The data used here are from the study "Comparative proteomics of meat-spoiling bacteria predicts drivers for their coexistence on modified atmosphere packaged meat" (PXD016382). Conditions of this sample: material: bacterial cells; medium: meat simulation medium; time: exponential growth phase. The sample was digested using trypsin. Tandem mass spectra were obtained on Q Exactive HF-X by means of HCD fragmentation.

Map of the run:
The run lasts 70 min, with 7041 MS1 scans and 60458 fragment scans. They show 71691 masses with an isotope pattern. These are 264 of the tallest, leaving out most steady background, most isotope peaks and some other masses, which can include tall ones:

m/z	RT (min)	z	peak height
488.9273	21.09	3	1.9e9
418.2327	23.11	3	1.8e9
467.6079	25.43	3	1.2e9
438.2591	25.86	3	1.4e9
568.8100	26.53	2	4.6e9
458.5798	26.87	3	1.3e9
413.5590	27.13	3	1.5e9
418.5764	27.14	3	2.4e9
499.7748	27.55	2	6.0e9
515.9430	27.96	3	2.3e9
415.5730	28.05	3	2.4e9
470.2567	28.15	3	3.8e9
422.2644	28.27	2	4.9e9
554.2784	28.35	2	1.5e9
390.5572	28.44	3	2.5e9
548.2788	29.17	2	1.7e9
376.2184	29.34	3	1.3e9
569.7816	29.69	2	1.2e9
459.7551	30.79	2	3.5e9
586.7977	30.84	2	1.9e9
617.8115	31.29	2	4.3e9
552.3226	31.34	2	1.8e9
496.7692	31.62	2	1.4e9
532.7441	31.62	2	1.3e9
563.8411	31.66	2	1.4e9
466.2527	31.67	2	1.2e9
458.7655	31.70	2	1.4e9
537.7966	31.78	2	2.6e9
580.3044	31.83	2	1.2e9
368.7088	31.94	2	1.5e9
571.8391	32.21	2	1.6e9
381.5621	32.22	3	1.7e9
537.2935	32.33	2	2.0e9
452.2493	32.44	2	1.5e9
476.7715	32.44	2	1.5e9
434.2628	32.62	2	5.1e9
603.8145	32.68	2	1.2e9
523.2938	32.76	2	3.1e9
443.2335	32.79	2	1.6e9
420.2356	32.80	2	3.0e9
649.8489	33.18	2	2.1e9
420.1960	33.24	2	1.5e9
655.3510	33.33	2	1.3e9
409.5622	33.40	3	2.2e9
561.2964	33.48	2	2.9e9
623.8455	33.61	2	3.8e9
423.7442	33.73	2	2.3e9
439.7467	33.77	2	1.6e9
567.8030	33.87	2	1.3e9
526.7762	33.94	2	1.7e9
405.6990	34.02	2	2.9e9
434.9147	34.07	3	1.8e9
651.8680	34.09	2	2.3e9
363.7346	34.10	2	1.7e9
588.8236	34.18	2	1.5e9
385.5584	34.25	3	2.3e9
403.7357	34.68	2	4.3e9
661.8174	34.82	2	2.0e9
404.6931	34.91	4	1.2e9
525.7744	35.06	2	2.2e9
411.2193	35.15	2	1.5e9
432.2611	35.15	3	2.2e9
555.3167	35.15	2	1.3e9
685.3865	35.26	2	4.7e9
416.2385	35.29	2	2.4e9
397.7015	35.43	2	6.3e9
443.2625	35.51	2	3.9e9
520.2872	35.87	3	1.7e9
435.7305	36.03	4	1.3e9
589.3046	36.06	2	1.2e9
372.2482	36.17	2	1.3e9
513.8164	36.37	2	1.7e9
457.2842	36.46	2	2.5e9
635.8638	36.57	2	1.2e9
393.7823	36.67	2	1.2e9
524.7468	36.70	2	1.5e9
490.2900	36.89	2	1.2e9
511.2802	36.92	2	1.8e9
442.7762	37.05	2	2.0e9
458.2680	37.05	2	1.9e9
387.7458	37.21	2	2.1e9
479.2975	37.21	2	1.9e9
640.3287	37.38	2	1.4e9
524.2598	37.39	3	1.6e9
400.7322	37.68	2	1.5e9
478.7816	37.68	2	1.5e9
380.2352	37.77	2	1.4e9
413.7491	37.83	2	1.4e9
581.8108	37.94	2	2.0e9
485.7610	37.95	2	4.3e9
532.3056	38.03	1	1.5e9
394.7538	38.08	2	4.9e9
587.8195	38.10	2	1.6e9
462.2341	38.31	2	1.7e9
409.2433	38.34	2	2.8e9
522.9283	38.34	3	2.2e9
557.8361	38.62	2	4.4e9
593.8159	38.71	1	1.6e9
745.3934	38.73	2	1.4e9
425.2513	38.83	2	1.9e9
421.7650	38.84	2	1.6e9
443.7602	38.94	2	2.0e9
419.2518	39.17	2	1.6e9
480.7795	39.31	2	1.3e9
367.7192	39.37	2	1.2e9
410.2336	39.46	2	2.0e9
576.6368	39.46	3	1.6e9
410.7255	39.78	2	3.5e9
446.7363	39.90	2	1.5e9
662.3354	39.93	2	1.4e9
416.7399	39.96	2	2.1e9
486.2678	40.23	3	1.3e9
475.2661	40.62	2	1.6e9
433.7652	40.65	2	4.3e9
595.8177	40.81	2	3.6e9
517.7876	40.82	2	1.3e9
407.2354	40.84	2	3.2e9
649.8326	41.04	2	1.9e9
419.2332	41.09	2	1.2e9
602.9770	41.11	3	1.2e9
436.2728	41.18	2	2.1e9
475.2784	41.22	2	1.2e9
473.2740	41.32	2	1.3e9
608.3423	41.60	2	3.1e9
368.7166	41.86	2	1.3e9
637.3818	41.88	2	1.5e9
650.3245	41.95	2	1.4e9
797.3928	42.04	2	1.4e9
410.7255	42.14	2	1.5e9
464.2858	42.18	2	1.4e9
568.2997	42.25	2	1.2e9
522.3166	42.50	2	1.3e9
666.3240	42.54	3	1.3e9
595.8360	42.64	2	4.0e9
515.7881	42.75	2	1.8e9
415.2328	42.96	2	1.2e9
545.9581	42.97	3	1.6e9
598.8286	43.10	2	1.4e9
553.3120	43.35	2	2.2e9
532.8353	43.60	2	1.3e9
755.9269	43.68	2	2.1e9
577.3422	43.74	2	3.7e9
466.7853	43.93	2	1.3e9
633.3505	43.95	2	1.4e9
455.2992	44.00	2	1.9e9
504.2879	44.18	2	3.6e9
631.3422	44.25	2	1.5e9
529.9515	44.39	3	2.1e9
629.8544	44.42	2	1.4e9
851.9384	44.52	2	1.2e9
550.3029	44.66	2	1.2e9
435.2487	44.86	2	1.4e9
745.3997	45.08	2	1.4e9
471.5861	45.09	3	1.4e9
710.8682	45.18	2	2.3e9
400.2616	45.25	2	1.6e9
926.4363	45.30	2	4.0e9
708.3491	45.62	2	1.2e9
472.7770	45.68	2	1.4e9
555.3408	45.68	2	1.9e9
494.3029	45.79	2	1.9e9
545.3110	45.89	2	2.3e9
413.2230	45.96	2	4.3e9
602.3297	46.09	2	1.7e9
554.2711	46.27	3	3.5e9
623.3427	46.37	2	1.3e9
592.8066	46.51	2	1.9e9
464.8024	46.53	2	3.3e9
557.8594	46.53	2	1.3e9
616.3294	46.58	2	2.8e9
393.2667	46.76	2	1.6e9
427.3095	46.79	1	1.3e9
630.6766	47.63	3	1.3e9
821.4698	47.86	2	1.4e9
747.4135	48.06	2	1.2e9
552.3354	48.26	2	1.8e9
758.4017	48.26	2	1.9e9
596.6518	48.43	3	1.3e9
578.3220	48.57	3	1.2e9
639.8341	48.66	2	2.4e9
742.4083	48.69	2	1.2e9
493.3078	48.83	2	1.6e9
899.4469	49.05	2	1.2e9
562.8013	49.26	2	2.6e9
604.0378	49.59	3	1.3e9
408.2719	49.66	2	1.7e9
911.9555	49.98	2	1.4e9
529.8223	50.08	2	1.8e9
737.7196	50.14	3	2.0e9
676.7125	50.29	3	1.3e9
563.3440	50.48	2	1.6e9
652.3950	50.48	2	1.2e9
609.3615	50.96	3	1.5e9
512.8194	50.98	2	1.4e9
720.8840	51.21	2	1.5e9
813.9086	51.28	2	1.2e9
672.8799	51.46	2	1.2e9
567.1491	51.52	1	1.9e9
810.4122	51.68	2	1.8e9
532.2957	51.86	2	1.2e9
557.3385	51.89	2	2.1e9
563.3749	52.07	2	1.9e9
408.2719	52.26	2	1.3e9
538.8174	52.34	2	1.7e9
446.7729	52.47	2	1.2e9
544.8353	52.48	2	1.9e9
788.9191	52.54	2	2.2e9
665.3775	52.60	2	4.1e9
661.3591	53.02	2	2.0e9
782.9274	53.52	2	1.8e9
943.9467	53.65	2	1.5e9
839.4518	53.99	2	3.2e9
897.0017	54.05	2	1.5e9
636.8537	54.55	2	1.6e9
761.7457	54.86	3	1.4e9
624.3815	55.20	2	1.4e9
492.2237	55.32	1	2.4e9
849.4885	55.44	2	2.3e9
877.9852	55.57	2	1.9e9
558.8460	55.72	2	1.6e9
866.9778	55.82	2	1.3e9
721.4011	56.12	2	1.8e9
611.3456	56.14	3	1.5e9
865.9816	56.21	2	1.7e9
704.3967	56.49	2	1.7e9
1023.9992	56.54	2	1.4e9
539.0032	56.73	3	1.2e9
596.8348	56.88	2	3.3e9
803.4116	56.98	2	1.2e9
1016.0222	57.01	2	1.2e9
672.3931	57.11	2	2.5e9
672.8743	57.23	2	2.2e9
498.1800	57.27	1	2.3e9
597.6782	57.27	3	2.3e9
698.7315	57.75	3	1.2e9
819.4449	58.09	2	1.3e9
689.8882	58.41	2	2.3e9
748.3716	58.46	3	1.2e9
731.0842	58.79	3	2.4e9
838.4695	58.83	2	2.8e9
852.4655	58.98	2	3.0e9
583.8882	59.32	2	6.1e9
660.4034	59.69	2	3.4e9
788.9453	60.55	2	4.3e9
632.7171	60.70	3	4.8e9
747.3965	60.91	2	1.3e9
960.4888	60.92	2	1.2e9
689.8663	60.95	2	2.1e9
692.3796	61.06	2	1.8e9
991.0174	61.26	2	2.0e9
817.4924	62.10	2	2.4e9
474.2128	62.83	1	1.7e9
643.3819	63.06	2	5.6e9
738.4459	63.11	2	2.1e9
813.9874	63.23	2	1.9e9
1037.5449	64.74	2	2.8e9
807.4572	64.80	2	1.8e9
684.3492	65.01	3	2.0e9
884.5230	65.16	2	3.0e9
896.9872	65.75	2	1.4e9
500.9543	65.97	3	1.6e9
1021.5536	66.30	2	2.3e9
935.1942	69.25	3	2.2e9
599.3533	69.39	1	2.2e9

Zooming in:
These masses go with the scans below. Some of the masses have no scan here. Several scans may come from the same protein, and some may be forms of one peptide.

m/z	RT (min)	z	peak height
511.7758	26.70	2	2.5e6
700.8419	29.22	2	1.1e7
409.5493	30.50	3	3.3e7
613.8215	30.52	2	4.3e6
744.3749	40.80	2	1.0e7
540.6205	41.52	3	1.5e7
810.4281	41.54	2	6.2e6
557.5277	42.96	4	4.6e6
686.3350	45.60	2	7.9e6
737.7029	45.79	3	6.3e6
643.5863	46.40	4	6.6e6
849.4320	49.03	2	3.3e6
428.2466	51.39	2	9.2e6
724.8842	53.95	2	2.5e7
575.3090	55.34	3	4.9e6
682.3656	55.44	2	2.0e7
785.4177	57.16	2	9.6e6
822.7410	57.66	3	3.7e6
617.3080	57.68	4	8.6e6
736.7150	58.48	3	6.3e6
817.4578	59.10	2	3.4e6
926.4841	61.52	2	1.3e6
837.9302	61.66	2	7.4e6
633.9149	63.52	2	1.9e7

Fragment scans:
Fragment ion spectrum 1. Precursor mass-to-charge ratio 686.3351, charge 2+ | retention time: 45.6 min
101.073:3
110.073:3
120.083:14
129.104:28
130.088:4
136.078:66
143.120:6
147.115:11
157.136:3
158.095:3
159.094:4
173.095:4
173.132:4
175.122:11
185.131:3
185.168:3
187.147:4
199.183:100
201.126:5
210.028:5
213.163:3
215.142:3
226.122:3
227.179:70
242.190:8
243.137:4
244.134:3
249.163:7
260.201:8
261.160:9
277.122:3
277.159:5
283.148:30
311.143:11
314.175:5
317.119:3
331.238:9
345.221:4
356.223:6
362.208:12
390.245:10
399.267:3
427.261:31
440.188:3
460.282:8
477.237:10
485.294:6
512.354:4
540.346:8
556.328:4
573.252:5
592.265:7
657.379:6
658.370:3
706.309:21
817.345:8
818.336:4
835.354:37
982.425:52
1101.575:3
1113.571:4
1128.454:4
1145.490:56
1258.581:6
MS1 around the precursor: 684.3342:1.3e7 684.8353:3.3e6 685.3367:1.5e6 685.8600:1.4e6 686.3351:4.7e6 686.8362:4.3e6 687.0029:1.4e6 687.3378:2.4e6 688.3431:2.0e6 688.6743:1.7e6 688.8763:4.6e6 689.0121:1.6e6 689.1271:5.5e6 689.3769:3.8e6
First choice: LLYFENDDTNK, 99%
From: Peptidase M16 (CNY62_03405, A0A1D2KBB4)
Ions assigned: 199.183 = a2 | 227.179 = b2 | 136.078 = Y immonium | 1145.490 = y9 | 982.425 = y8 | 835.354 = y7 | 283.148 = int(YF-CO) | 129.104 = y1-H2O | 706.309 = y6 | 120.083 = F immonium | 362.208 = y3 | 311.143 = int(YF) | 147.115 = y1 | 390.245 = b3 | 477.237 = y4 | 261.160 = y2 | 817.345 = y7-H2O | 249.163 = int(LY-CO) | 592.265 = y5 | 1258.581 = y10 | 277.159 = int(LY) | 573.252 = y9^2 | 130.088 = y1-NH3 | 1128.454 = y9-NH3 | 818.336 = y7-NH3 | 244.134 = y2-NH3 | 277.122 = int(FE) | 440.188 = int(YFE)

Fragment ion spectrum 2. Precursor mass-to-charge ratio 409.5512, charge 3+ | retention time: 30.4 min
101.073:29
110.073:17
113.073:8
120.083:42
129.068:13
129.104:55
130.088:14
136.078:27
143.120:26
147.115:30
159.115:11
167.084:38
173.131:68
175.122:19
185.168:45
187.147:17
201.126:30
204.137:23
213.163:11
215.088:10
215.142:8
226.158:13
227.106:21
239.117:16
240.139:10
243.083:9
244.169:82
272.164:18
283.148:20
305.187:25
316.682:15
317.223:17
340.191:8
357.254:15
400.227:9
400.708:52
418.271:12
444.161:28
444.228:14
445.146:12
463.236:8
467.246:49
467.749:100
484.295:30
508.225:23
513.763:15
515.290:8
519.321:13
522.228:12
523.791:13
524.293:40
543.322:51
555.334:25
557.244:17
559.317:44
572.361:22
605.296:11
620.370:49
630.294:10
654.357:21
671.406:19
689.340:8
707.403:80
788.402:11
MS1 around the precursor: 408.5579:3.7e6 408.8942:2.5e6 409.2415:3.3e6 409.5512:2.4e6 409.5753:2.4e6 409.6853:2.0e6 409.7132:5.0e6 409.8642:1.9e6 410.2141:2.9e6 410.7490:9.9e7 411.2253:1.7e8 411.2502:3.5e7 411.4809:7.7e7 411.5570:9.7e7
First choice: SITHVFEHEK, 90%
From: Peptidase M16 (CNY62_03405, A0A1D2KBB4)
Ions assigned: 173.131 = a2 | 129.104 = y1-H2O | 120.083 = F immonium | 147.115 = y1 | 201.126 = b2 | 110.073 = H immonium | 513.763 = y8^2 | 130.088 = y1-NH3 | 788.402 = y6 | 689.340 = y5 | 463.236 = y7^2

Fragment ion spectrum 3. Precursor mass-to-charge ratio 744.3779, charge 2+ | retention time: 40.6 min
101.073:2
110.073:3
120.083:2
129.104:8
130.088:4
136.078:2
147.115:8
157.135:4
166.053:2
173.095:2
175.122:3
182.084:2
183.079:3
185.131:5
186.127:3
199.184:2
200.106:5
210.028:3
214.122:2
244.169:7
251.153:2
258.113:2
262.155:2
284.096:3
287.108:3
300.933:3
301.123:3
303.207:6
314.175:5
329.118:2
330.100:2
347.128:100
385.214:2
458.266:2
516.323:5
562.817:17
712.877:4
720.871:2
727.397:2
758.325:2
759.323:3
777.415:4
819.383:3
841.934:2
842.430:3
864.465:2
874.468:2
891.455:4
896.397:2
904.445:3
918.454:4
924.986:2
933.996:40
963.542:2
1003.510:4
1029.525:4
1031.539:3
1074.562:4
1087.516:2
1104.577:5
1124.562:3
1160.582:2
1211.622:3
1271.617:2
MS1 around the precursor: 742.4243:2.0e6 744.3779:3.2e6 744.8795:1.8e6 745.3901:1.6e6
First choice: AQQELVDDEEALK, 90%
From: Peptidase M16 (CNY62_03405, A0A1D2KBB4)
Ions assigned: 147.115 = y1 | 129.104 = y1-H2O | 200.106 = b2 | 918.454 = y8 | 130.088 = y1-NH3 | 819.383 = y7 | 1031.539 = y9 | 183.079 = b2-NH3 | 1271.617 = y11-NH3 | 1160.582 = y10 | 101.073 = Q immonium

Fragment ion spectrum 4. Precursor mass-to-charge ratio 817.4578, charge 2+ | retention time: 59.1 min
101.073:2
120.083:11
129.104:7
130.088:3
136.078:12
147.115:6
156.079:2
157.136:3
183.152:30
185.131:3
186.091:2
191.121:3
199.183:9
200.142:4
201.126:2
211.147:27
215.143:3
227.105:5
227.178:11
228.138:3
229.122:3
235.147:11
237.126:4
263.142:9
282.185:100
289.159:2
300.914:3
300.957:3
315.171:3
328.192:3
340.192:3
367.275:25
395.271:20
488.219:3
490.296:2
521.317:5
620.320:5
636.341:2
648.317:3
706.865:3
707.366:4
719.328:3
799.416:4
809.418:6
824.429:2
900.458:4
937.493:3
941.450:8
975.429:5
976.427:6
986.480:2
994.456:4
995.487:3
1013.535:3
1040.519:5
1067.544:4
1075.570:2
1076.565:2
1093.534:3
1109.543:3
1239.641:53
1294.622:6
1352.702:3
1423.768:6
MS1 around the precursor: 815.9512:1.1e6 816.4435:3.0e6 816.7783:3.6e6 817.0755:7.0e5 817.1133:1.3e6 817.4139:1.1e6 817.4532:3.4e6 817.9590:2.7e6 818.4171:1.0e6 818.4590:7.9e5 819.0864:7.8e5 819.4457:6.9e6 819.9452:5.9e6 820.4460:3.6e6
First choice: PIAIPELTYDQFVK, 99%
From: Peptidase M16 (CNY62_03405, A0A1D2KBB4)
Ions assigned: 282.185 = b3 | 1239.641 = y10 | 183.152 = a2 | 211.147 = b2 | 367.275 = a4 | 395.271 = b4 | 136.078 = Y immonium | 120.083 = F immonium | 129.104 = y1-H2O | 147.115 = y1 | 1423.768 = y12 | 521.317 = y4 | 620.320 = y10^2 | 227.105 = int(PE) | 799.416 = y6 | 900.458 = y7 | 157.136 = int(IA-CO) | 1013.535 = y8 | 340.192 = int(IPE) | 215.143 = int(LT) | 130.088 = y1-NH3 | 185.131 = int(IA) | 636.341 = y5 | 101.073 = Q immonium

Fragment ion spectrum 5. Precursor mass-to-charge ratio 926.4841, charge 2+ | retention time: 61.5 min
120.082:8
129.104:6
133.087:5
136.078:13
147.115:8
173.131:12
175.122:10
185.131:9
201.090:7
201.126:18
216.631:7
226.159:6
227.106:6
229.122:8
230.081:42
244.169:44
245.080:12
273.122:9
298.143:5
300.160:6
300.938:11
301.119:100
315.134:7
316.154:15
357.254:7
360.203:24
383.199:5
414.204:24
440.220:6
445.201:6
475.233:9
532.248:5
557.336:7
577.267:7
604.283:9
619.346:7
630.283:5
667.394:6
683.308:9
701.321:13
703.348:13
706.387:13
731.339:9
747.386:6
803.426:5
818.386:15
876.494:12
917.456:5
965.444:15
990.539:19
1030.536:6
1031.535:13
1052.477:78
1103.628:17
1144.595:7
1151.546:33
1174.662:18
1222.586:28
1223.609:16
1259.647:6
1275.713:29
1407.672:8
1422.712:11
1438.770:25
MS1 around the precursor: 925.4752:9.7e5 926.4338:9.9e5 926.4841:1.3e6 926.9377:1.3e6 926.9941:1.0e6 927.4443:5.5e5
First choice: NDALYTAINGISFDIPK, 90%
From: ABC transporter ATP-binding protein (bceA, A0A1D2L1R2)
Ions assigned: 301.119 = b3 | 244.169 = y2 | 230.081 = b2 | 1275.713 = y12 | 1438.770 = y13 | 414.204 = b4 | 990.539 = y9 | 1174.662 = y11 | 1103.628 = y10 | 136.078 = Y immonium | 706.387 = y6 | 876.494 = y8 | 185.131 = int(AL) | 731.339 = b7-H2O | 273.122 = a3 | 229.122 = int(DI) | 120.082 = F immonium | 147.115 = y1 | 577.267 = b5 | 357.254 = y3 | 300.160 = int(DAL) | 129.104 = y1-H2O | 226.159 = y2-H2O
Another precursor seems to contribute: SLDEGQAVSFDVEDGQR, charge 2, m/z 926.43; its peaks: 175.122 = y1 | 201.126 = b2 | 316.154 = b3 | 360.203 = y3 | 445.201 = b4 | 475.233 = y4 | 630.283 = b6 | 701.321 = b7 | 703.348 = y6 | 965.444 = y8 | 1052.477 = y9 | 1151.546 = y10 | 1222.586 = y11 | 1407.672 = y13

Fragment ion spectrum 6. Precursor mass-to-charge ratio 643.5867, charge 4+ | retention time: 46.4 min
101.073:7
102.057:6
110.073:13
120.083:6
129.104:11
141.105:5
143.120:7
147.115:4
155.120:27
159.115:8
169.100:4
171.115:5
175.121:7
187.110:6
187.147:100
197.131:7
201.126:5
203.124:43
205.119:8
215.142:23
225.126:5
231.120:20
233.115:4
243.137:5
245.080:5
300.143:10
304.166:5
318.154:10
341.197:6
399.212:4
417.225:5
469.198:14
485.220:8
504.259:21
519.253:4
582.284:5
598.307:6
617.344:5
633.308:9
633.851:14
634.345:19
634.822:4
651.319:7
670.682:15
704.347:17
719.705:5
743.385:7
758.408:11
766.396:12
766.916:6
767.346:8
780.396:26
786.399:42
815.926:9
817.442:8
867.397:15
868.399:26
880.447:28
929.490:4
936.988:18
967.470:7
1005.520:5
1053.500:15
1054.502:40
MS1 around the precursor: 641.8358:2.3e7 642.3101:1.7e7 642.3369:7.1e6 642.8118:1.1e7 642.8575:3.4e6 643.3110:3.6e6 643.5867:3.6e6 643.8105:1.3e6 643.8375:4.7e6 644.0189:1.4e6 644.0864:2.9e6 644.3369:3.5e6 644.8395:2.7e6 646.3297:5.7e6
First choice: TIEAFHIEDTSERLPSQISGGQR, 99%
From: ABC transporter ATP-binding protein (bceA, A0A1D2L1R2)
Ions assigned: 187.147 = a2 | 786.399 = y21^3 | 880.447 = y16^2 | 215.142 = b2 | 504.259 = y5 | 936.988 = y17^2 | 670.682 = y18^3 | 110.073 = H immonium | 758.408 = y14^2 | 815.926 = y15^2 | 485.220 = int(EAFH) | 101.073 = Q immonium | 197.131 = b2-H2O | 175.121 = y1 | 743.385 = y20^3 | 120.083 = F immonium | 102.057 = E immonium | 225.126 = int(IE-H2O) | 719.705 = y19^3 | 245.080 = int(ED) | 243.137 = int(IE) | 417.225 = y4 | 617.344 = y6 | 201.126 = int(IS) | 1005.520 = y18^2 | 929.490 = y9
Another precursor seems to contribute: VMSVTDFAEER, charge 2, m/z 642.31; its peaks: 231.120 = b2 | 304.166 = y2 | 318.154 = b3 | 651.319 = y5 | 867.397 = y7 | 1053.500 = y9

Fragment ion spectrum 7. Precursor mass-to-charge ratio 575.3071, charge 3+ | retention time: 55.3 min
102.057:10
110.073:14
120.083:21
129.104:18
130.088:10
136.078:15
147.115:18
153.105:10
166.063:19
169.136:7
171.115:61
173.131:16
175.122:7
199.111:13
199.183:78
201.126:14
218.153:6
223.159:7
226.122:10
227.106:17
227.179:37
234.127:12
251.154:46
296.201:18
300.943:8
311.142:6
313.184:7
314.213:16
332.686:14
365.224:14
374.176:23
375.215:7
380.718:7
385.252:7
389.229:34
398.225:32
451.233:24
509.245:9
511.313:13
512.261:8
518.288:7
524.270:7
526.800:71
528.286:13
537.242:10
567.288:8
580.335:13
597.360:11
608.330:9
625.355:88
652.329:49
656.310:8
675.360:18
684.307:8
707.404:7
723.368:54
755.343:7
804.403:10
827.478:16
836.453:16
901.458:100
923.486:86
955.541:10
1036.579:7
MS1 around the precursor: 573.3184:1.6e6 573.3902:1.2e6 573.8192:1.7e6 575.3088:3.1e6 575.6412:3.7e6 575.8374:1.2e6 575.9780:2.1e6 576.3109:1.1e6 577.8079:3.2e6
First choice: IHFLNPTPEFYFAK, 99%
From: Tetratricopeptide repeat protein (BTBSAS_70092, A0A2X0SEY9)
Ions assigned: 901.458 = y7 | 625.355 = b5 | 251.154 = b2 | 398.225 = b3 | 451.233 = y7^2 | 374.176 = int(PEF) | 120.083 = F immonium | 129.104 = y1-H2O | 675.360 = y5 | 147.115 = y1 | 136.078 = Y immonium | 201.126 = y2-NH3 | 365.224 = y3 | 110.073 = H immonium | 511.313 = b4 | 528.286 = y4 | 597.360 = a5 | 102.057 = E immonium | 537.242 = int(PEFY) | 804.403 = y6 | 130.088 = y1-NH3 | 608.330 = b5-NH3 | 223.159 = a2 | 313.184 = b5^2 | 218.153 = y2

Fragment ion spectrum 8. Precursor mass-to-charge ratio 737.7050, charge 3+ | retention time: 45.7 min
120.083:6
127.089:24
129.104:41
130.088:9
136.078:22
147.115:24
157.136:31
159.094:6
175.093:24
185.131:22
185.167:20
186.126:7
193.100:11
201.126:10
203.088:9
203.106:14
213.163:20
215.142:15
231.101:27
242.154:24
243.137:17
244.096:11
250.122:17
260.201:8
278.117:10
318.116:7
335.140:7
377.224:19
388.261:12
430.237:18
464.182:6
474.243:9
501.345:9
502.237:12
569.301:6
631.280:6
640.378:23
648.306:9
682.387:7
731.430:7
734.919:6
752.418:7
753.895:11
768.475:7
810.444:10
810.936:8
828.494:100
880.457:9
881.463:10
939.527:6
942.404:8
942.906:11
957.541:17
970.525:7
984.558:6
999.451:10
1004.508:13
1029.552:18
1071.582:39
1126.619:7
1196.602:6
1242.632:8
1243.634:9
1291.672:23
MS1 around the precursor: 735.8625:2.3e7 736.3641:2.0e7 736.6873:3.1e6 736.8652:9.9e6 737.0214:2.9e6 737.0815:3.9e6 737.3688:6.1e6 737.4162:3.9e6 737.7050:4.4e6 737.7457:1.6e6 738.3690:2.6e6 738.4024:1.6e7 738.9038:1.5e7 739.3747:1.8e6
First choice: AMDSWLYEGKPATHLAYEK picked at isotope +1, 80%; alternatively other, 20%
From: Peptidase M16 (CNY62_03405, A0A1D2KBB4), if the peptide is right
Ions assigned: 129.104 = y1-H2O | 175.093 = a2 | 147.115 = y1 | 136.078 = Y immonium | 1029.552 = y9 | 1004.508 = y17^2 | 753.895 = y13^2 | 810.444 = y14^2 | 203.088 = b2 | 130.088 = y1-NH3 | 318.116 = b3 | 159.094 = W immonium

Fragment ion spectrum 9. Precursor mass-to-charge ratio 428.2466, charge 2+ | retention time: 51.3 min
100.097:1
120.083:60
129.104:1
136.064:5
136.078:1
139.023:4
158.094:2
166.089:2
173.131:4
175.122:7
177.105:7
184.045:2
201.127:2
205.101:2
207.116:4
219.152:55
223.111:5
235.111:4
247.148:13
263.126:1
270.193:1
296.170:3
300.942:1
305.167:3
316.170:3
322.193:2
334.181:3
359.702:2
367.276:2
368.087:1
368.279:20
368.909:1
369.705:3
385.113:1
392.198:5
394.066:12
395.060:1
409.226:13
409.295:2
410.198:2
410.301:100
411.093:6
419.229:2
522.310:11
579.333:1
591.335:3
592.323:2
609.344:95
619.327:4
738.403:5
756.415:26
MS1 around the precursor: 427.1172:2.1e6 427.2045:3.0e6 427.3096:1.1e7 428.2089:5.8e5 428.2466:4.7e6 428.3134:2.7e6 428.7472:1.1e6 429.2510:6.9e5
First choice: VFSISFR, 99%
From: Peptidase M16 (CNY62_03405, A0A1D2KBB4)
Ions assigned: 609.344 = y5 | 120.083 = F immonium | 219.152 = a2 | 756.415 = y6 | 247.148 = b2 | 409.226 = y3 | 522.310 = y4 | 175.122 = y1 | 738.403 = y6-H2O | 392.198 = y3-NH3 | 235.111 = int(FS) | 173.131 = int(SI-CO) | 207.116 = int(FS-CO) | 316.170 = b3-H2O | 591.335 = y5-H2O | 369.705 = y6-H2O^2 | 305.167 = y2-NH3 | 296.170 = y5-H2O^2 | 334.181 = b3 | 201.127 = int(SI) | 322.193 = y2 | 158.094 = y1-NH3 | 592.323 = y5-NH3

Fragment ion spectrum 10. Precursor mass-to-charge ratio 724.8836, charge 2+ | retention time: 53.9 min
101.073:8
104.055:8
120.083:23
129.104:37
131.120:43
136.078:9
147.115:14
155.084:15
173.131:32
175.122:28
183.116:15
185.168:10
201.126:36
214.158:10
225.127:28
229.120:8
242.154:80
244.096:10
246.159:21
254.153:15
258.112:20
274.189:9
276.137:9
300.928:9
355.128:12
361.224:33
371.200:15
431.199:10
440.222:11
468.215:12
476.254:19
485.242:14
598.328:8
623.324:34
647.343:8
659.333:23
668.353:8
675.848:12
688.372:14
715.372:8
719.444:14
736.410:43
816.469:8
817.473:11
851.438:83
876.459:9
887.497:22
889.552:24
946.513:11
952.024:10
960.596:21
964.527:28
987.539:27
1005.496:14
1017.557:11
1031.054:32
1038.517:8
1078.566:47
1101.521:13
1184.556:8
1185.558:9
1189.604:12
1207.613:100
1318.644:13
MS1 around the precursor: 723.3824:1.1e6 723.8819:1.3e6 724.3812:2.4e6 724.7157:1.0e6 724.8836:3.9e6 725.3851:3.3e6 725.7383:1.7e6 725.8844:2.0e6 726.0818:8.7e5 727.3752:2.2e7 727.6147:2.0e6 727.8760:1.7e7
First choice: IQENIDLFDSVR, 99%
From: Peptidase M16 (CNY62_03405, A0A1D2KBB4)
Ions assigned: 1207.613 = y10 | 851.438 = y7 | 242.154 = b2 | 1078.566 = y9 | 736.410 = y6 | 201.126 = int(ID-CO) | 623.324 = y5 | 361.224 = y3 | 964.527 = y8 | 175.122 = y1 | 225.127 = b2-NH3 | 120.083 = F immonium | 659.333 = y11-H2O^2 | 258.112 = int(QE) | 476.254 = y4 | 371.200 = b3 | 485.242 = b4 | 1318.644 = y11-NH3 | 468.215 = b4-NH3 | 1189.604 = y10-H2O | 946.513 = y8-H2O | 244.096 = int(EN) | 214.158 = a2 | 274.189 = y2 | 229.120 = int(ID) | 598.328 = b5 | 101.073 = Q immonium

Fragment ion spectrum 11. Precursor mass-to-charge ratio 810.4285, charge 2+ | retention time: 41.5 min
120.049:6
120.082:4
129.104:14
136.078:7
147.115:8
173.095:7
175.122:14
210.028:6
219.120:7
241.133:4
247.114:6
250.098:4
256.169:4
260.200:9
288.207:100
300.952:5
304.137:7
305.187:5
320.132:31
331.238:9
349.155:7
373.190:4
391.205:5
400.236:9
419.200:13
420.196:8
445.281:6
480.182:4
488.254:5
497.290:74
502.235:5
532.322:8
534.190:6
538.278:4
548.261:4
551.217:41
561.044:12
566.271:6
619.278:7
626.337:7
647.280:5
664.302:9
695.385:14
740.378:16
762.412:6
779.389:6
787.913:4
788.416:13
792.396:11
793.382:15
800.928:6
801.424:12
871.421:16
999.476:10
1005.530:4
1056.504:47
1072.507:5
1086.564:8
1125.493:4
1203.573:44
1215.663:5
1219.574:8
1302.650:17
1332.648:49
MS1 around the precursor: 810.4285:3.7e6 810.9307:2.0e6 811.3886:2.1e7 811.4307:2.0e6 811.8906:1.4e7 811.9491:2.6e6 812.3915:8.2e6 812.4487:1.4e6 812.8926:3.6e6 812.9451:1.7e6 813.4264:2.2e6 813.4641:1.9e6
First choice: TRDEILSTTAEDIR, 90%
From: Peptidase M16 (CNY62_03405, A0A1D2KBB4)
Ions assigned: 288.207 = y2 | 1332.648 = b12 | 175.122 = y1 | 801.424 = parent-H2O^2 | 502.235 = b4 | 1005.530 = y9 | 373.190 = b3 | 241.133 = b2-NH3
Another precursor seems to contribute: TAM(+15.99)VFGQMNEPPGAR, charge 2, m/z 811.39; its peaks: 173.095 = b2 | 320.132 = b3 | 400.236 = y4 | 419.200 = b4 | 497.290 = y5 | 566.271 = b5 | 626.337 = y6 | 740.378 = y7 | 871.421 = y8 | 999.476 = y9 | 1056.504 = y10 | 1125.493 = b10 | 1203.573 = y11 | 1302.650 = y12

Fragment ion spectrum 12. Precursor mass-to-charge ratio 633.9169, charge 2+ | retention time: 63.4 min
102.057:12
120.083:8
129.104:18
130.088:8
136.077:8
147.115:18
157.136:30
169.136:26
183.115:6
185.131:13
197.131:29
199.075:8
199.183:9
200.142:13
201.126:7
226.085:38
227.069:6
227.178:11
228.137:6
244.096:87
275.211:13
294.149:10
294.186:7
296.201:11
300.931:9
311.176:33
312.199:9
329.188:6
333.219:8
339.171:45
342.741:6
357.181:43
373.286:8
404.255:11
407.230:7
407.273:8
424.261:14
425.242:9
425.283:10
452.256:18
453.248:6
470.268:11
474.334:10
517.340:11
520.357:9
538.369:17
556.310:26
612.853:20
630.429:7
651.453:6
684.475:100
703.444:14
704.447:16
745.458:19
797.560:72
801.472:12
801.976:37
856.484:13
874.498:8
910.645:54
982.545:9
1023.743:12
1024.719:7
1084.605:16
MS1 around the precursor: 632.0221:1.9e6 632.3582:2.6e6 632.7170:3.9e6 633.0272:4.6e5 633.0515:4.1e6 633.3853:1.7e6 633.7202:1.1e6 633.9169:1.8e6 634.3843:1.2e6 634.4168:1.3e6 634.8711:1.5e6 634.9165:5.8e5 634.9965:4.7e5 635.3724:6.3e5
First choice: ENIILPLTILK, 99%
From: ABC transporter ATP-binding protein (bceA, A0A1D2L1R2)
Ions assigned: 684.475 = y6 | 244.096 = b2 | 797.560 = y7 | 910.645 = y8 | 339.171 = b3-H2O | 357.181 = b3 | 226.085 = b2-H2O | 129.104 = y1-H2O | 147.115 = y1 | 452.256 = b4-H2O | 538.369 = int(PLTIL) | 200.142 = int(NI-CO) | 102.057 = a1 | 470.268 = b4 | 227.178 = int(II) | 425.283 = int(LPLT) | 474.334 = y4 | 199.183 = int(II-CO) | 130.088 = y1-NH3 | 373.286 = y3 | 329.188 = a3 | 228.137 = int(NI) | 342.741 = y6^2 | 227.069 = b2-NH3

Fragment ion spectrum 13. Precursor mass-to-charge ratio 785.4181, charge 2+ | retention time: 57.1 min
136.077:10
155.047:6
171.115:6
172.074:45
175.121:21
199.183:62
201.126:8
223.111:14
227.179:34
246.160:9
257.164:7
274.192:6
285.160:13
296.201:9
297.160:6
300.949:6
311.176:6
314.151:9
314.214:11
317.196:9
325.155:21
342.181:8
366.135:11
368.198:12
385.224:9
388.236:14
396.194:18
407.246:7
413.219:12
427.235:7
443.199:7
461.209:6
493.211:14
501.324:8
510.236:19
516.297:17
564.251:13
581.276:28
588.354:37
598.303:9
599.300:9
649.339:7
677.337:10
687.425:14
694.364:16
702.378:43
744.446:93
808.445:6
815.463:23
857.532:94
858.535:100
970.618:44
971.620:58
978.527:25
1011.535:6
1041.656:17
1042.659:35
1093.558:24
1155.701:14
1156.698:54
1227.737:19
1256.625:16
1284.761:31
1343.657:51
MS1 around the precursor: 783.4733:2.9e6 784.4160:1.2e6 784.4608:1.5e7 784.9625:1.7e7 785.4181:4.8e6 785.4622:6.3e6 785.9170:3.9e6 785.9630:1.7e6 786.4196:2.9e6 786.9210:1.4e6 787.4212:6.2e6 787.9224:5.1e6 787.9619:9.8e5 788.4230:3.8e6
First choice: ILSYDYLWNQVR, 99%
From: Peptidase M16 (CNY62_03405, A0A1D2KBB4)
Ions assigned: 199.183 = a2 | 1343.657 = y10 | 702.378 = y5 | 227.179 = b2 | 978.527 = y7 | 1093.558 = y8 | 815.463 = y6 | 175.121 = y1 | 516.297 = y4 | 1256.625 = y9 | 366.135 = int(SYD) | 314.214 = b3 | 136.077 = Y immonium | 296.201 = b3-H2O | 385.224 = y3-NH3 | 257.164 = y2-NH3 | 274.192 = y2
Another precursor seems to contribute: GNLGANAILGVSIAAAR, charge 2, m/z 784.46; its peaks: 172.074 = b2 | 246.160 = y2 | 285.160 = b3 | 317.196 = y3 | 342.181 = b4 | 388.236 = y4 | 413.219 = b5 | 501.324 = y5 | 588.354 = y6 | 598.303 = b7 | 687.425 = y7 | 744.446 = y8 | 857.532 = y9 | 970.618 = y10 | 1041.656 = y11 | 1155.701 = y12

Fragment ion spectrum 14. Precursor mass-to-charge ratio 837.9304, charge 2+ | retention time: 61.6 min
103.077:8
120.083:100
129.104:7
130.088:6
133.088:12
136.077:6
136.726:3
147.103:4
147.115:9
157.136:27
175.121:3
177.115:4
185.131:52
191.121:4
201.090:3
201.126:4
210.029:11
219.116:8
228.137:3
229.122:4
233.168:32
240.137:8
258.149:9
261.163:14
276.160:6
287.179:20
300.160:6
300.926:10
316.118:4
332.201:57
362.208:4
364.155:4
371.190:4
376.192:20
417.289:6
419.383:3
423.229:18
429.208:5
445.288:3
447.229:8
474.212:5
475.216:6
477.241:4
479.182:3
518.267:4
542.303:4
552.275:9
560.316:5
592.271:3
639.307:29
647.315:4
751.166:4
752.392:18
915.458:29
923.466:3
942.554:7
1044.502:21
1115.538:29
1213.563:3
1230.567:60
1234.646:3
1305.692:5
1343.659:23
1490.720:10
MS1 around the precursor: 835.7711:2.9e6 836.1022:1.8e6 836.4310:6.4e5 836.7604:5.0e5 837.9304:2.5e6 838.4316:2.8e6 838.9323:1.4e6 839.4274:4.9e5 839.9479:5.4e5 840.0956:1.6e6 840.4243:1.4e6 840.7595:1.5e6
First choice: LAFLDAEYLSEFEK, 99%
From: Peptidase M16 (CNY62_03405, A0A1D2KBB4)
Ions assigned: 120.083 = F immonium | 1230.567 = y10 | 332.201 = b3 | 185.131 = b2 | 233.168 = int(FL-CO) | 1115.538 = y9 | 915.458 = y7 | 639.307 = y5 | 157.136 = a2 | 1343.659 = y11 | 1044.502 = y8 | 376.192 = int(FLD) | 752.392 = y6 | 423.229 = y3 | 261.163 = int(FL) | 1490.720 = y12 | 147.115 = y1 | 552.275 = y4 | 258.149 = y2-H2O | 219.116 = int(AF) | 447.229 = int(AFLD) | 129.104 = y1-H2O | 276.160 = y2 | 417.289 = a4 | 130.088 = y1-NH3 | 136.077 = Y immonium | 300.160 = int(LDA) | 560.316 = b5 | 201.126 = int(LS) | 316.118 = int(DAE) | 542.303 = b5-H2O | 229.122 = int(LD) | 191.121 = int(AF-CO) | 477.241 = int(AEYL) | 364.155 = int(AEY) | 445.288 = b4 | 479.182 = int(DAEY) | 201.090 = int(AE) | 923.466 = b8

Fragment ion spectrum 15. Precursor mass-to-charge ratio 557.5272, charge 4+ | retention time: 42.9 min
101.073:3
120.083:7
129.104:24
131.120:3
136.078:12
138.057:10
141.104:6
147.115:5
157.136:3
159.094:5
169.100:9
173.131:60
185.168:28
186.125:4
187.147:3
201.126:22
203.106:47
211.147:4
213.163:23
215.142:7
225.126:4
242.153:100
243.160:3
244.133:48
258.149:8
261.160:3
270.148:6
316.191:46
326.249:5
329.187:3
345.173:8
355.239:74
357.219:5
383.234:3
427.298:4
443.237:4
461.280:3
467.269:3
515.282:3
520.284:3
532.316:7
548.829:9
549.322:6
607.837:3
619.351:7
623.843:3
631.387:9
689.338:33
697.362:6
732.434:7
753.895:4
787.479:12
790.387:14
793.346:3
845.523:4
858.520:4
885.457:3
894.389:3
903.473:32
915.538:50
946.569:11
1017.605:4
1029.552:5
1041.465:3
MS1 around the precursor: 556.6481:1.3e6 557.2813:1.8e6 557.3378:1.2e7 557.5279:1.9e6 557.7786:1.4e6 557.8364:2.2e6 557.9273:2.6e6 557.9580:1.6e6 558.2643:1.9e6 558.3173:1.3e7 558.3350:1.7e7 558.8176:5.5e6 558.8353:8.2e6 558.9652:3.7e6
First choice: AM(+15.99)DSWLYEGKPATHLAYEK picked at isotope +1, 60%; alternatively other, 40%
From: Peptidase M16 (CNY62_03405, A0A1D2KBB4), if the peptide is right
Ions assigned: 903.473 = y15^2 | 129.104 = y1-H2O | 136.078 = Y immonium | 258.149 = y2-H2O | 147.115 = y1 | 159.094 = W immonium | 1029.552 = y9 | 753.895 = y13^2 | 515.282 = y9^2 | 607.837 = y11^2

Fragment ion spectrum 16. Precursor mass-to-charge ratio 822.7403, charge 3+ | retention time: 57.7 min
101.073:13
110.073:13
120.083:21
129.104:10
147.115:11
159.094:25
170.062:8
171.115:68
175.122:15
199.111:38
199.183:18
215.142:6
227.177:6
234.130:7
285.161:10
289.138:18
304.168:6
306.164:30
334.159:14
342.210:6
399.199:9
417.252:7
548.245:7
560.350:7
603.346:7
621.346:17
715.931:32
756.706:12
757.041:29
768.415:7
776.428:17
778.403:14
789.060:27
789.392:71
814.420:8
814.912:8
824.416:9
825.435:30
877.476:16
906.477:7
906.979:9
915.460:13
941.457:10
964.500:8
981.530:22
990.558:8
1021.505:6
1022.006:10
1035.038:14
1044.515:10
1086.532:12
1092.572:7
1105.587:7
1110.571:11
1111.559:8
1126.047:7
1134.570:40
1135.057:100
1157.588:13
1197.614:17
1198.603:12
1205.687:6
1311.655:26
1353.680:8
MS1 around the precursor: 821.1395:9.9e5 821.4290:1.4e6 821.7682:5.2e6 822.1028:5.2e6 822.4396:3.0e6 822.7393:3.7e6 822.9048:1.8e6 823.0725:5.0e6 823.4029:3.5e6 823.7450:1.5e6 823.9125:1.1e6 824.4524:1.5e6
First choice: TPPEDDTGVFHILEHSVLC(+57.02)GSR, 90%
From: Peptidase M16 (CNY62_03405, A0A1D2KBB4)
Ions assigned: 789.392 = y21^3 M+1 | 171.115 = a2 | 199.111 = b2 | 757.041 = y20^3 M+1 | 789.060 = y21^3 | 120.083 = F immonium | 175.122 = y1 | 778.403 = y7 | 110.073 = H immonium | 915.460 = y8 | 1157.588 = y10 | 756.706 = y20^3 | 1022.006 = y18^2 M+1 | 906.979 = y16^2 M+1 | 906.477 = y16^2 | 1126.047 = y20-NH3^2 | 304.168 = int(GVF) | 1021.505 = y18^2

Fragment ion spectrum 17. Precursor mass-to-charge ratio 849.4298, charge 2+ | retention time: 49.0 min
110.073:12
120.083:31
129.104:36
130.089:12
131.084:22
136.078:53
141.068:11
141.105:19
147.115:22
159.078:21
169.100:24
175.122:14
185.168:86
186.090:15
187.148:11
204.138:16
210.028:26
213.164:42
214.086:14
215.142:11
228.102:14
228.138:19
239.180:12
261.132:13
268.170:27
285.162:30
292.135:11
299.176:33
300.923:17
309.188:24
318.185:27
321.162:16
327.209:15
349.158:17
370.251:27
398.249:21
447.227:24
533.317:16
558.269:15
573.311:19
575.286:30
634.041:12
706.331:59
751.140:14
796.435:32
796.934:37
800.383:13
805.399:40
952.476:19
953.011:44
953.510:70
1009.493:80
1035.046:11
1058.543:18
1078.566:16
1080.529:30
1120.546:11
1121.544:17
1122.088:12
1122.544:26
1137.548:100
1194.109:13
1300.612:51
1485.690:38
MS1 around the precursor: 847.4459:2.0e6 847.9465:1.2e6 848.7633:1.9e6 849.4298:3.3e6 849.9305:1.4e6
First choice: VLGGAYGAGFVMQENGK, 99%
From: Peptidase M16 (CNY62_03405, A0A1D2KBB4)
Ions assigned: 1137.548 = y11 | 185.168 = a2 | 1009.493 = y9 | 706.331 = y6 | 136.078 = Y immonium | 1300.612 = y12 | 213.164 = b2 | 805.399 = y7 | 1485.690 = y15 | 129.104 = y1-H2O | 299.176 = int(LGGA) | 120.083 = F immonium | 575.286 = y5 | 1080.529 = y10 | 370.251 = a5 | 318.185 = y3 | 447.227 = y4 | 147.115 = y1 | 398.249 = b5 | 228.138 = int(LGG) | 952.476 = y8 | 349.158 = int(GGAY) | 204.138 = y2 | 327.209 = b4 | 186.090 = int(GGA) | 130.089 = y1-NH3 | 292.135 = int(GAY)

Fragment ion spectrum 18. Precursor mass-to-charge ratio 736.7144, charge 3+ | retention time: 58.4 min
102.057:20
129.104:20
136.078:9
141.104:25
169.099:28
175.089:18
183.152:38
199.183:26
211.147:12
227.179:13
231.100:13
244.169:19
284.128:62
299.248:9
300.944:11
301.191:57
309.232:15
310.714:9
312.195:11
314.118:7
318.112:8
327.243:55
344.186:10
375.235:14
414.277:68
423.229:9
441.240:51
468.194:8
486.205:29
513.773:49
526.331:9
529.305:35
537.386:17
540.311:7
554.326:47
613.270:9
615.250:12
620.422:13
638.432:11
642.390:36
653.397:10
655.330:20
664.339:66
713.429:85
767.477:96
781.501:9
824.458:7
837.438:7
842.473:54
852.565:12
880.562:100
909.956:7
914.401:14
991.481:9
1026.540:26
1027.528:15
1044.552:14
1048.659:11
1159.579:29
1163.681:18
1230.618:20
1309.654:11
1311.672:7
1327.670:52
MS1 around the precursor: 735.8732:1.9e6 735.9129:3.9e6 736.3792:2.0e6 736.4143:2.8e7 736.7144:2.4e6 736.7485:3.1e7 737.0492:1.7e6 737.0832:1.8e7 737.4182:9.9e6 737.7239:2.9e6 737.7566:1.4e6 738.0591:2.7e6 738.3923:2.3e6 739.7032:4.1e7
First choice: LLYFENDDTNKVFSISFR, 60%; alternatively other, 40%
From: Peptidase M16 (CNY62_03405, A0A1D2KBB4), if the peptide is right
Ions assigned: 199.183 = a2 | 227.179 = b2 | 991.481 = y16^2 | 136.078 = Y immonium | 540.311 = y9-H2O^2

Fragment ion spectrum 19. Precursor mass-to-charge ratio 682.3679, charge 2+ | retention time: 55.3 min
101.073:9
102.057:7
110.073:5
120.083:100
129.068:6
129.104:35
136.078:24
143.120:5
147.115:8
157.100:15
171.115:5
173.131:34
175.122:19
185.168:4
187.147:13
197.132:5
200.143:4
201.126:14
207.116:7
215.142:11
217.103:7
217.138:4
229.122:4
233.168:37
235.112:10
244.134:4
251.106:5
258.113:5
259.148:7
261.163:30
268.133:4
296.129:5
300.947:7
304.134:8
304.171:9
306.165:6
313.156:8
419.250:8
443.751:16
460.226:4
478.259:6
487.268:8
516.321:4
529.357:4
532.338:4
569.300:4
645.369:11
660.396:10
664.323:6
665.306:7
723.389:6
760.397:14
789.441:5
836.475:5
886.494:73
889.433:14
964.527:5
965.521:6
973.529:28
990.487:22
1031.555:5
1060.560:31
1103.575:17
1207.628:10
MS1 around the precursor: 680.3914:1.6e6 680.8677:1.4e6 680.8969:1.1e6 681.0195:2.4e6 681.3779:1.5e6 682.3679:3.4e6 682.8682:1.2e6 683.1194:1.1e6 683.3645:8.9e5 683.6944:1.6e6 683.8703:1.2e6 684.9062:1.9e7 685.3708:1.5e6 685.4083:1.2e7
First choice: GVFSSPEQILMR, 99%
From: Peptidase M16 (CNY62_03405, A0A1D2KBB4)
Ions assigned: 120.083 = F immonium | 886.494 = y7 | 129.104 = a2 | 1060.560 = y9 | 973.529 = y8 | 175.122 = y1 | 443.751 = y7^2 | 157.100 = b2 | 235.112 = int(FS) | 660.396 = y5 | 1207.628 = y10 | 304.171 = b3 | 101.073 = Q immonium | 419.250 = y3 | 487.268 = y8^2 | 102.057 = E immonium | 217.103 = int(FS-H2O) | 207.116 = int(FS-CO) | 478.259 = y8-H2O^2 | 306.165 = y2 | 258.113 = int(EQ) | 789.441 = y6 | 460.226 = b5-H2O | 532.338 = y4

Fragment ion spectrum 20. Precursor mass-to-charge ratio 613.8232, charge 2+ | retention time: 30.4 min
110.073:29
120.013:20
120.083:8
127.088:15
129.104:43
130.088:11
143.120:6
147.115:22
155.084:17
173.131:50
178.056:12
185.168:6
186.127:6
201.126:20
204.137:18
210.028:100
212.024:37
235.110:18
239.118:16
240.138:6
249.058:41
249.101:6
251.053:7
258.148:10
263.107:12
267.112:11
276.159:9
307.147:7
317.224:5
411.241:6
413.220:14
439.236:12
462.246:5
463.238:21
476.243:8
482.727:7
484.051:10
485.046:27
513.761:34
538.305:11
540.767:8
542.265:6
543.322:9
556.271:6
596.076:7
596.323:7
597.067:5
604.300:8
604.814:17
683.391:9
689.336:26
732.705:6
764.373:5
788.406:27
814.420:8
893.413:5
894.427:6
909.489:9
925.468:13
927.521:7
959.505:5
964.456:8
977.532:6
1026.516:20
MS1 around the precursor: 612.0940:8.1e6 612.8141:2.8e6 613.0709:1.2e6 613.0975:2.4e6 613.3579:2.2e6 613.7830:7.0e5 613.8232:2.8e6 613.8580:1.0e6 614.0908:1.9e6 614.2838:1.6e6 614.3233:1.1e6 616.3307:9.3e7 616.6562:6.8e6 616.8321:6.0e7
The same neutral mass as scan 2, in a different charge state and at about the same time. Shared peaks include that scan's b2, y1, y5, y6, y7^2 and y8^2.
First choice: SITHVFEHEK, 99%
From: Peptidase M16 (CNY62_03405, A0A1D2KBB4)
Ions assigned: 173.131 = a2 | 129.104 = y1-H2O | 513.761 = y8^2 | 110.073 = H immonium | 788.406 = y6 | 689.336 = y5 | 147.115 = y1 | 463.238 = y7^2 | 201.126 = b2 | 1026.516 = y8 | 604.814 = parent-H2O^2 | 239.118 = int(TH) | 413.220 = y3 | 925.468 = y7 | 439.236 = b4 | 130.088 = y1-NH3 | 267.112 = int(EH) | 538.305 = b5 | 258.148 = y2-H2O | 276.159 = y2 | 476.243 = b8^2 | 540.767 = b9^2 | 814.420 = b7 | 120.083 = F immonium | 249.101 = int(EH-H2O) | 411.241 = a4 | 542.265 = y4

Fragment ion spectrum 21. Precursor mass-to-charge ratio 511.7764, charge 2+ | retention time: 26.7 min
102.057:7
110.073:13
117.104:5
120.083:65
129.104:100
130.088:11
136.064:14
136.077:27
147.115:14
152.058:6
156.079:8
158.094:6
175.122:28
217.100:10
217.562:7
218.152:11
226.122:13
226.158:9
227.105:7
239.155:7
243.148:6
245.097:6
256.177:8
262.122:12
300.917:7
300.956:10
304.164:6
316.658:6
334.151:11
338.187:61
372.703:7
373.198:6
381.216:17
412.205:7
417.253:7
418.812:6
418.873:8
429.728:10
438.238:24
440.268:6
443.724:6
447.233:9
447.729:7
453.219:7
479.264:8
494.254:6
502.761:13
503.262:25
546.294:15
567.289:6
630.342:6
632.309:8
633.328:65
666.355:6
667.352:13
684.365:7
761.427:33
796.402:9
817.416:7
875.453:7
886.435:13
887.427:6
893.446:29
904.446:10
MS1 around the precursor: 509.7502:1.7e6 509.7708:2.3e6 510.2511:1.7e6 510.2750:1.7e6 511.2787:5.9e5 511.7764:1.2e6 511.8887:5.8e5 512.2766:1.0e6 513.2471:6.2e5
First choice: FNKSEIER, 99%
From: ABC transporter ATP-binding protein (bceA, A0A1D2L1R2)
Ions assigned: 633.328 = y5 | 120.083 = F immonium | 761.427 = y6 | 175.122 = y1 | 503.262 = parent-NH3^2 | 438.238 = y7^2 | 381.216 = y6^2 | 546.294 = y4 | 502.761 = parent-H2O^2 | 262.122 = b2 | 429.728 = y7-NH3^2 | 372.703 = y6-NH3^2 | 102.057 = E immonium | 417.253 = y3 | 245.097 = b2-NH3 | 304.164 = y2 | 373.198 = b3-NH3 | 158.094 = y1-NH3

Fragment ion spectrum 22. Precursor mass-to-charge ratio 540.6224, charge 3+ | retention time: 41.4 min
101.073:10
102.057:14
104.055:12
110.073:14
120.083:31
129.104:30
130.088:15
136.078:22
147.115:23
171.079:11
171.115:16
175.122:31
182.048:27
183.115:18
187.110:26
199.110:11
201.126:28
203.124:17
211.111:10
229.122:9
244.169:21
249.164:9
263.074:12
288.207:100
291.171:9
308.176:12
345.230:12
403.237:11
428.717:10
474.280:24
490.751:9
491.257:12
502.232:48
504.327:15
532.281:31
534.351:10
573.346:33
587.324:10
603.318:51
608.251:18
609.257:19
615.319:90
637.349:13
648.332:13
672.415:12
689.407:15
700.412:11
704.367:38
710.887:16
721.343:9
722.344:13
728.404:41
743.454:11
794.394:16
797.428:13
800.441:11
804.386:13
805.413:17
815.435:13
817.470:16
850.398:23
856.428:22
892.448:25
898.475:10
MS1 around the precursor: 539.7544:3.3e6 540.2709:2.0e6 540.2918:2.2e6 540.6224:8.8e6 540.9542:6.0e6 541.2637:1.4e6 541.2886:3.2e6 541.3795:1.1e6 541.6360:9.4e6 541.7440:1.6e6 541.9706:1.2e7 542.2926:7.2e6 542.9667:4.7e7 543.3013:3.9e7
Same neutral mass as scan 11, in a different charge state and at about the same time. Recurring here: scan 11's b4, y1 and y2.
First choice: TRDEILSTTAEDIR, 99%
From: Peptidase M16 (CNY62_03405, A0A1D2KBB4)
Ions assigned: 288.207 = y2 | 615.319 = b5 | 603.318 = y5 | 502.232 = b4 | 728.404 = b6 | 704.367 = y6 | 175.122 = y1 | 532.281 = y4 | 892.448 = y8 | 805.413 = y7 | 102.057 = E immonium | 797.428 = b7-H2O | 815.435 = b7 | 700.412 = a6 | 403.237 = y3 | 587.324 = a5 | 898.475 = b8-H2O

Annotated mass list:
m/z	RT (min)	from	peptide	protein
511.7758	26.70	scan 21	FNKSEIER	bceA
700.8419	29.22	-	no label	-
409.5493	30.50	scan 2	SITHVFEHEK	Peptidase M16 (A0A1D2KBB4)
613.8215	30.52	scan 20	SITHVFEHEK	Peptidase M16 (A0A1D2KBB4)
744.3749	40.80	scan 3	AQQELVDDEEALK	Peptidase M16 (A0A1D2KBB4)
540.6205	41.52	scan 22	TRDEILSTTAEDIR	Peptidase M16 (A0A1D2KBB4)
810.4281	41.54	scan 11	TRDEILSTTAEDIR	Peptidase M16 (A0A1D2KBB4)
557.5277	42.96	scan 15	AM(+15.99)DSWLYEGKPATHLAYEK picked at isotope +1 (uncertain)	Peptidase M16 (A0A1D2KBB4), if the peptide is right
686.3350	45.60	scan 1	LLYFENDDTNK	Peptidase M16 (A0A1D2KBB4)
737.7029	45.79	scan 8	AMDSWLYEGKPATHLAYEK picked at isotope +1 (uncertain)	Peptidase M16 (A0A1D2KBB4), if the peptide is right
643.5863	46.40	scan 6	TIEAFHIEDTSERLPSQISGGQR	bceA
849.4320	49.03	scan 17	VLGGAYGAGFVMQENGK	Peptidase M16 (A0A1D2KBB4)
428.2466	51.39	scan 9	VFSISFR	Peptidase M16 (A0A1D2KBB4)
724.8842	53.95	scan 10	IQENIDLFDSVR	Peptidase M16 (A0A1D2KBB4)
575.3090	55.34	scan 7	IHFLNPTPEFYFAK	Tetratricopeptide repeat protein (A0A2X0SEY9)
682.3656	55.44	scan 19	GVFSSPEQILMR	Peptidase M16 (A0A1D2KBB4)
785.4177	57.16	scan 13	ILSYDYLWNQVR	Peptidase M16 (A0A1D2KBB4)
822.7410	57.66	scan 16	TPPEDDTGVFHILEHSVLC(+57.02)GSR	Peptidase M16 (A0A1D2KBB4)
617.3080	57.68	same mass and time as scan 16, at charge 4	TPPEDDTGVFHILEHSVLC(+57.02)GSR	Peptidase M16 (A0A1D2KBB4)
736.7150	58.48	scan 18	LLYFENDDTNKVFSISFR (uncertain)	Peptidase M16 (A0A1D2KBB4), if the peptide is right
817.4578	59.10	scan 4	PIAIPELTYDQFVK	Peptidase M16 (A0A1D2KBB4)
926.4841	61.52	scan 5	NDALYTAINGISFDIPK	bceA
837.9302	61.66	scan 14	LAFLDAEYLSEFEK	Peptidase M16 (A0A1D2KBB4)
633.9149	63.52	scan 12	ENIILPLTILK	bceA

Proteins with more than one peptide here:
- Scans 1, 2, 3, 4, 9, 10, 11, 13, 14, 16, 17, 19, 20 and 22: 12 peptides of Peptidase M16 (CNY62_03405, A0A1D2KBB4). These scans cover residues 26-35, 40-79, 171-182, 202-215, 240-253, 507-519, 821-849, 924-937 and 961-972 of its 974 residues. Scans 8, 15 and 18 may belong here too.
- Scans 5, 6, 12 and 21: 4 peptides of ABC transporter ATP-binding protein (bceA, A0A1D2L1R2). These scans cover residues 17-33, 105-123 and 128-150 of its 259 residues.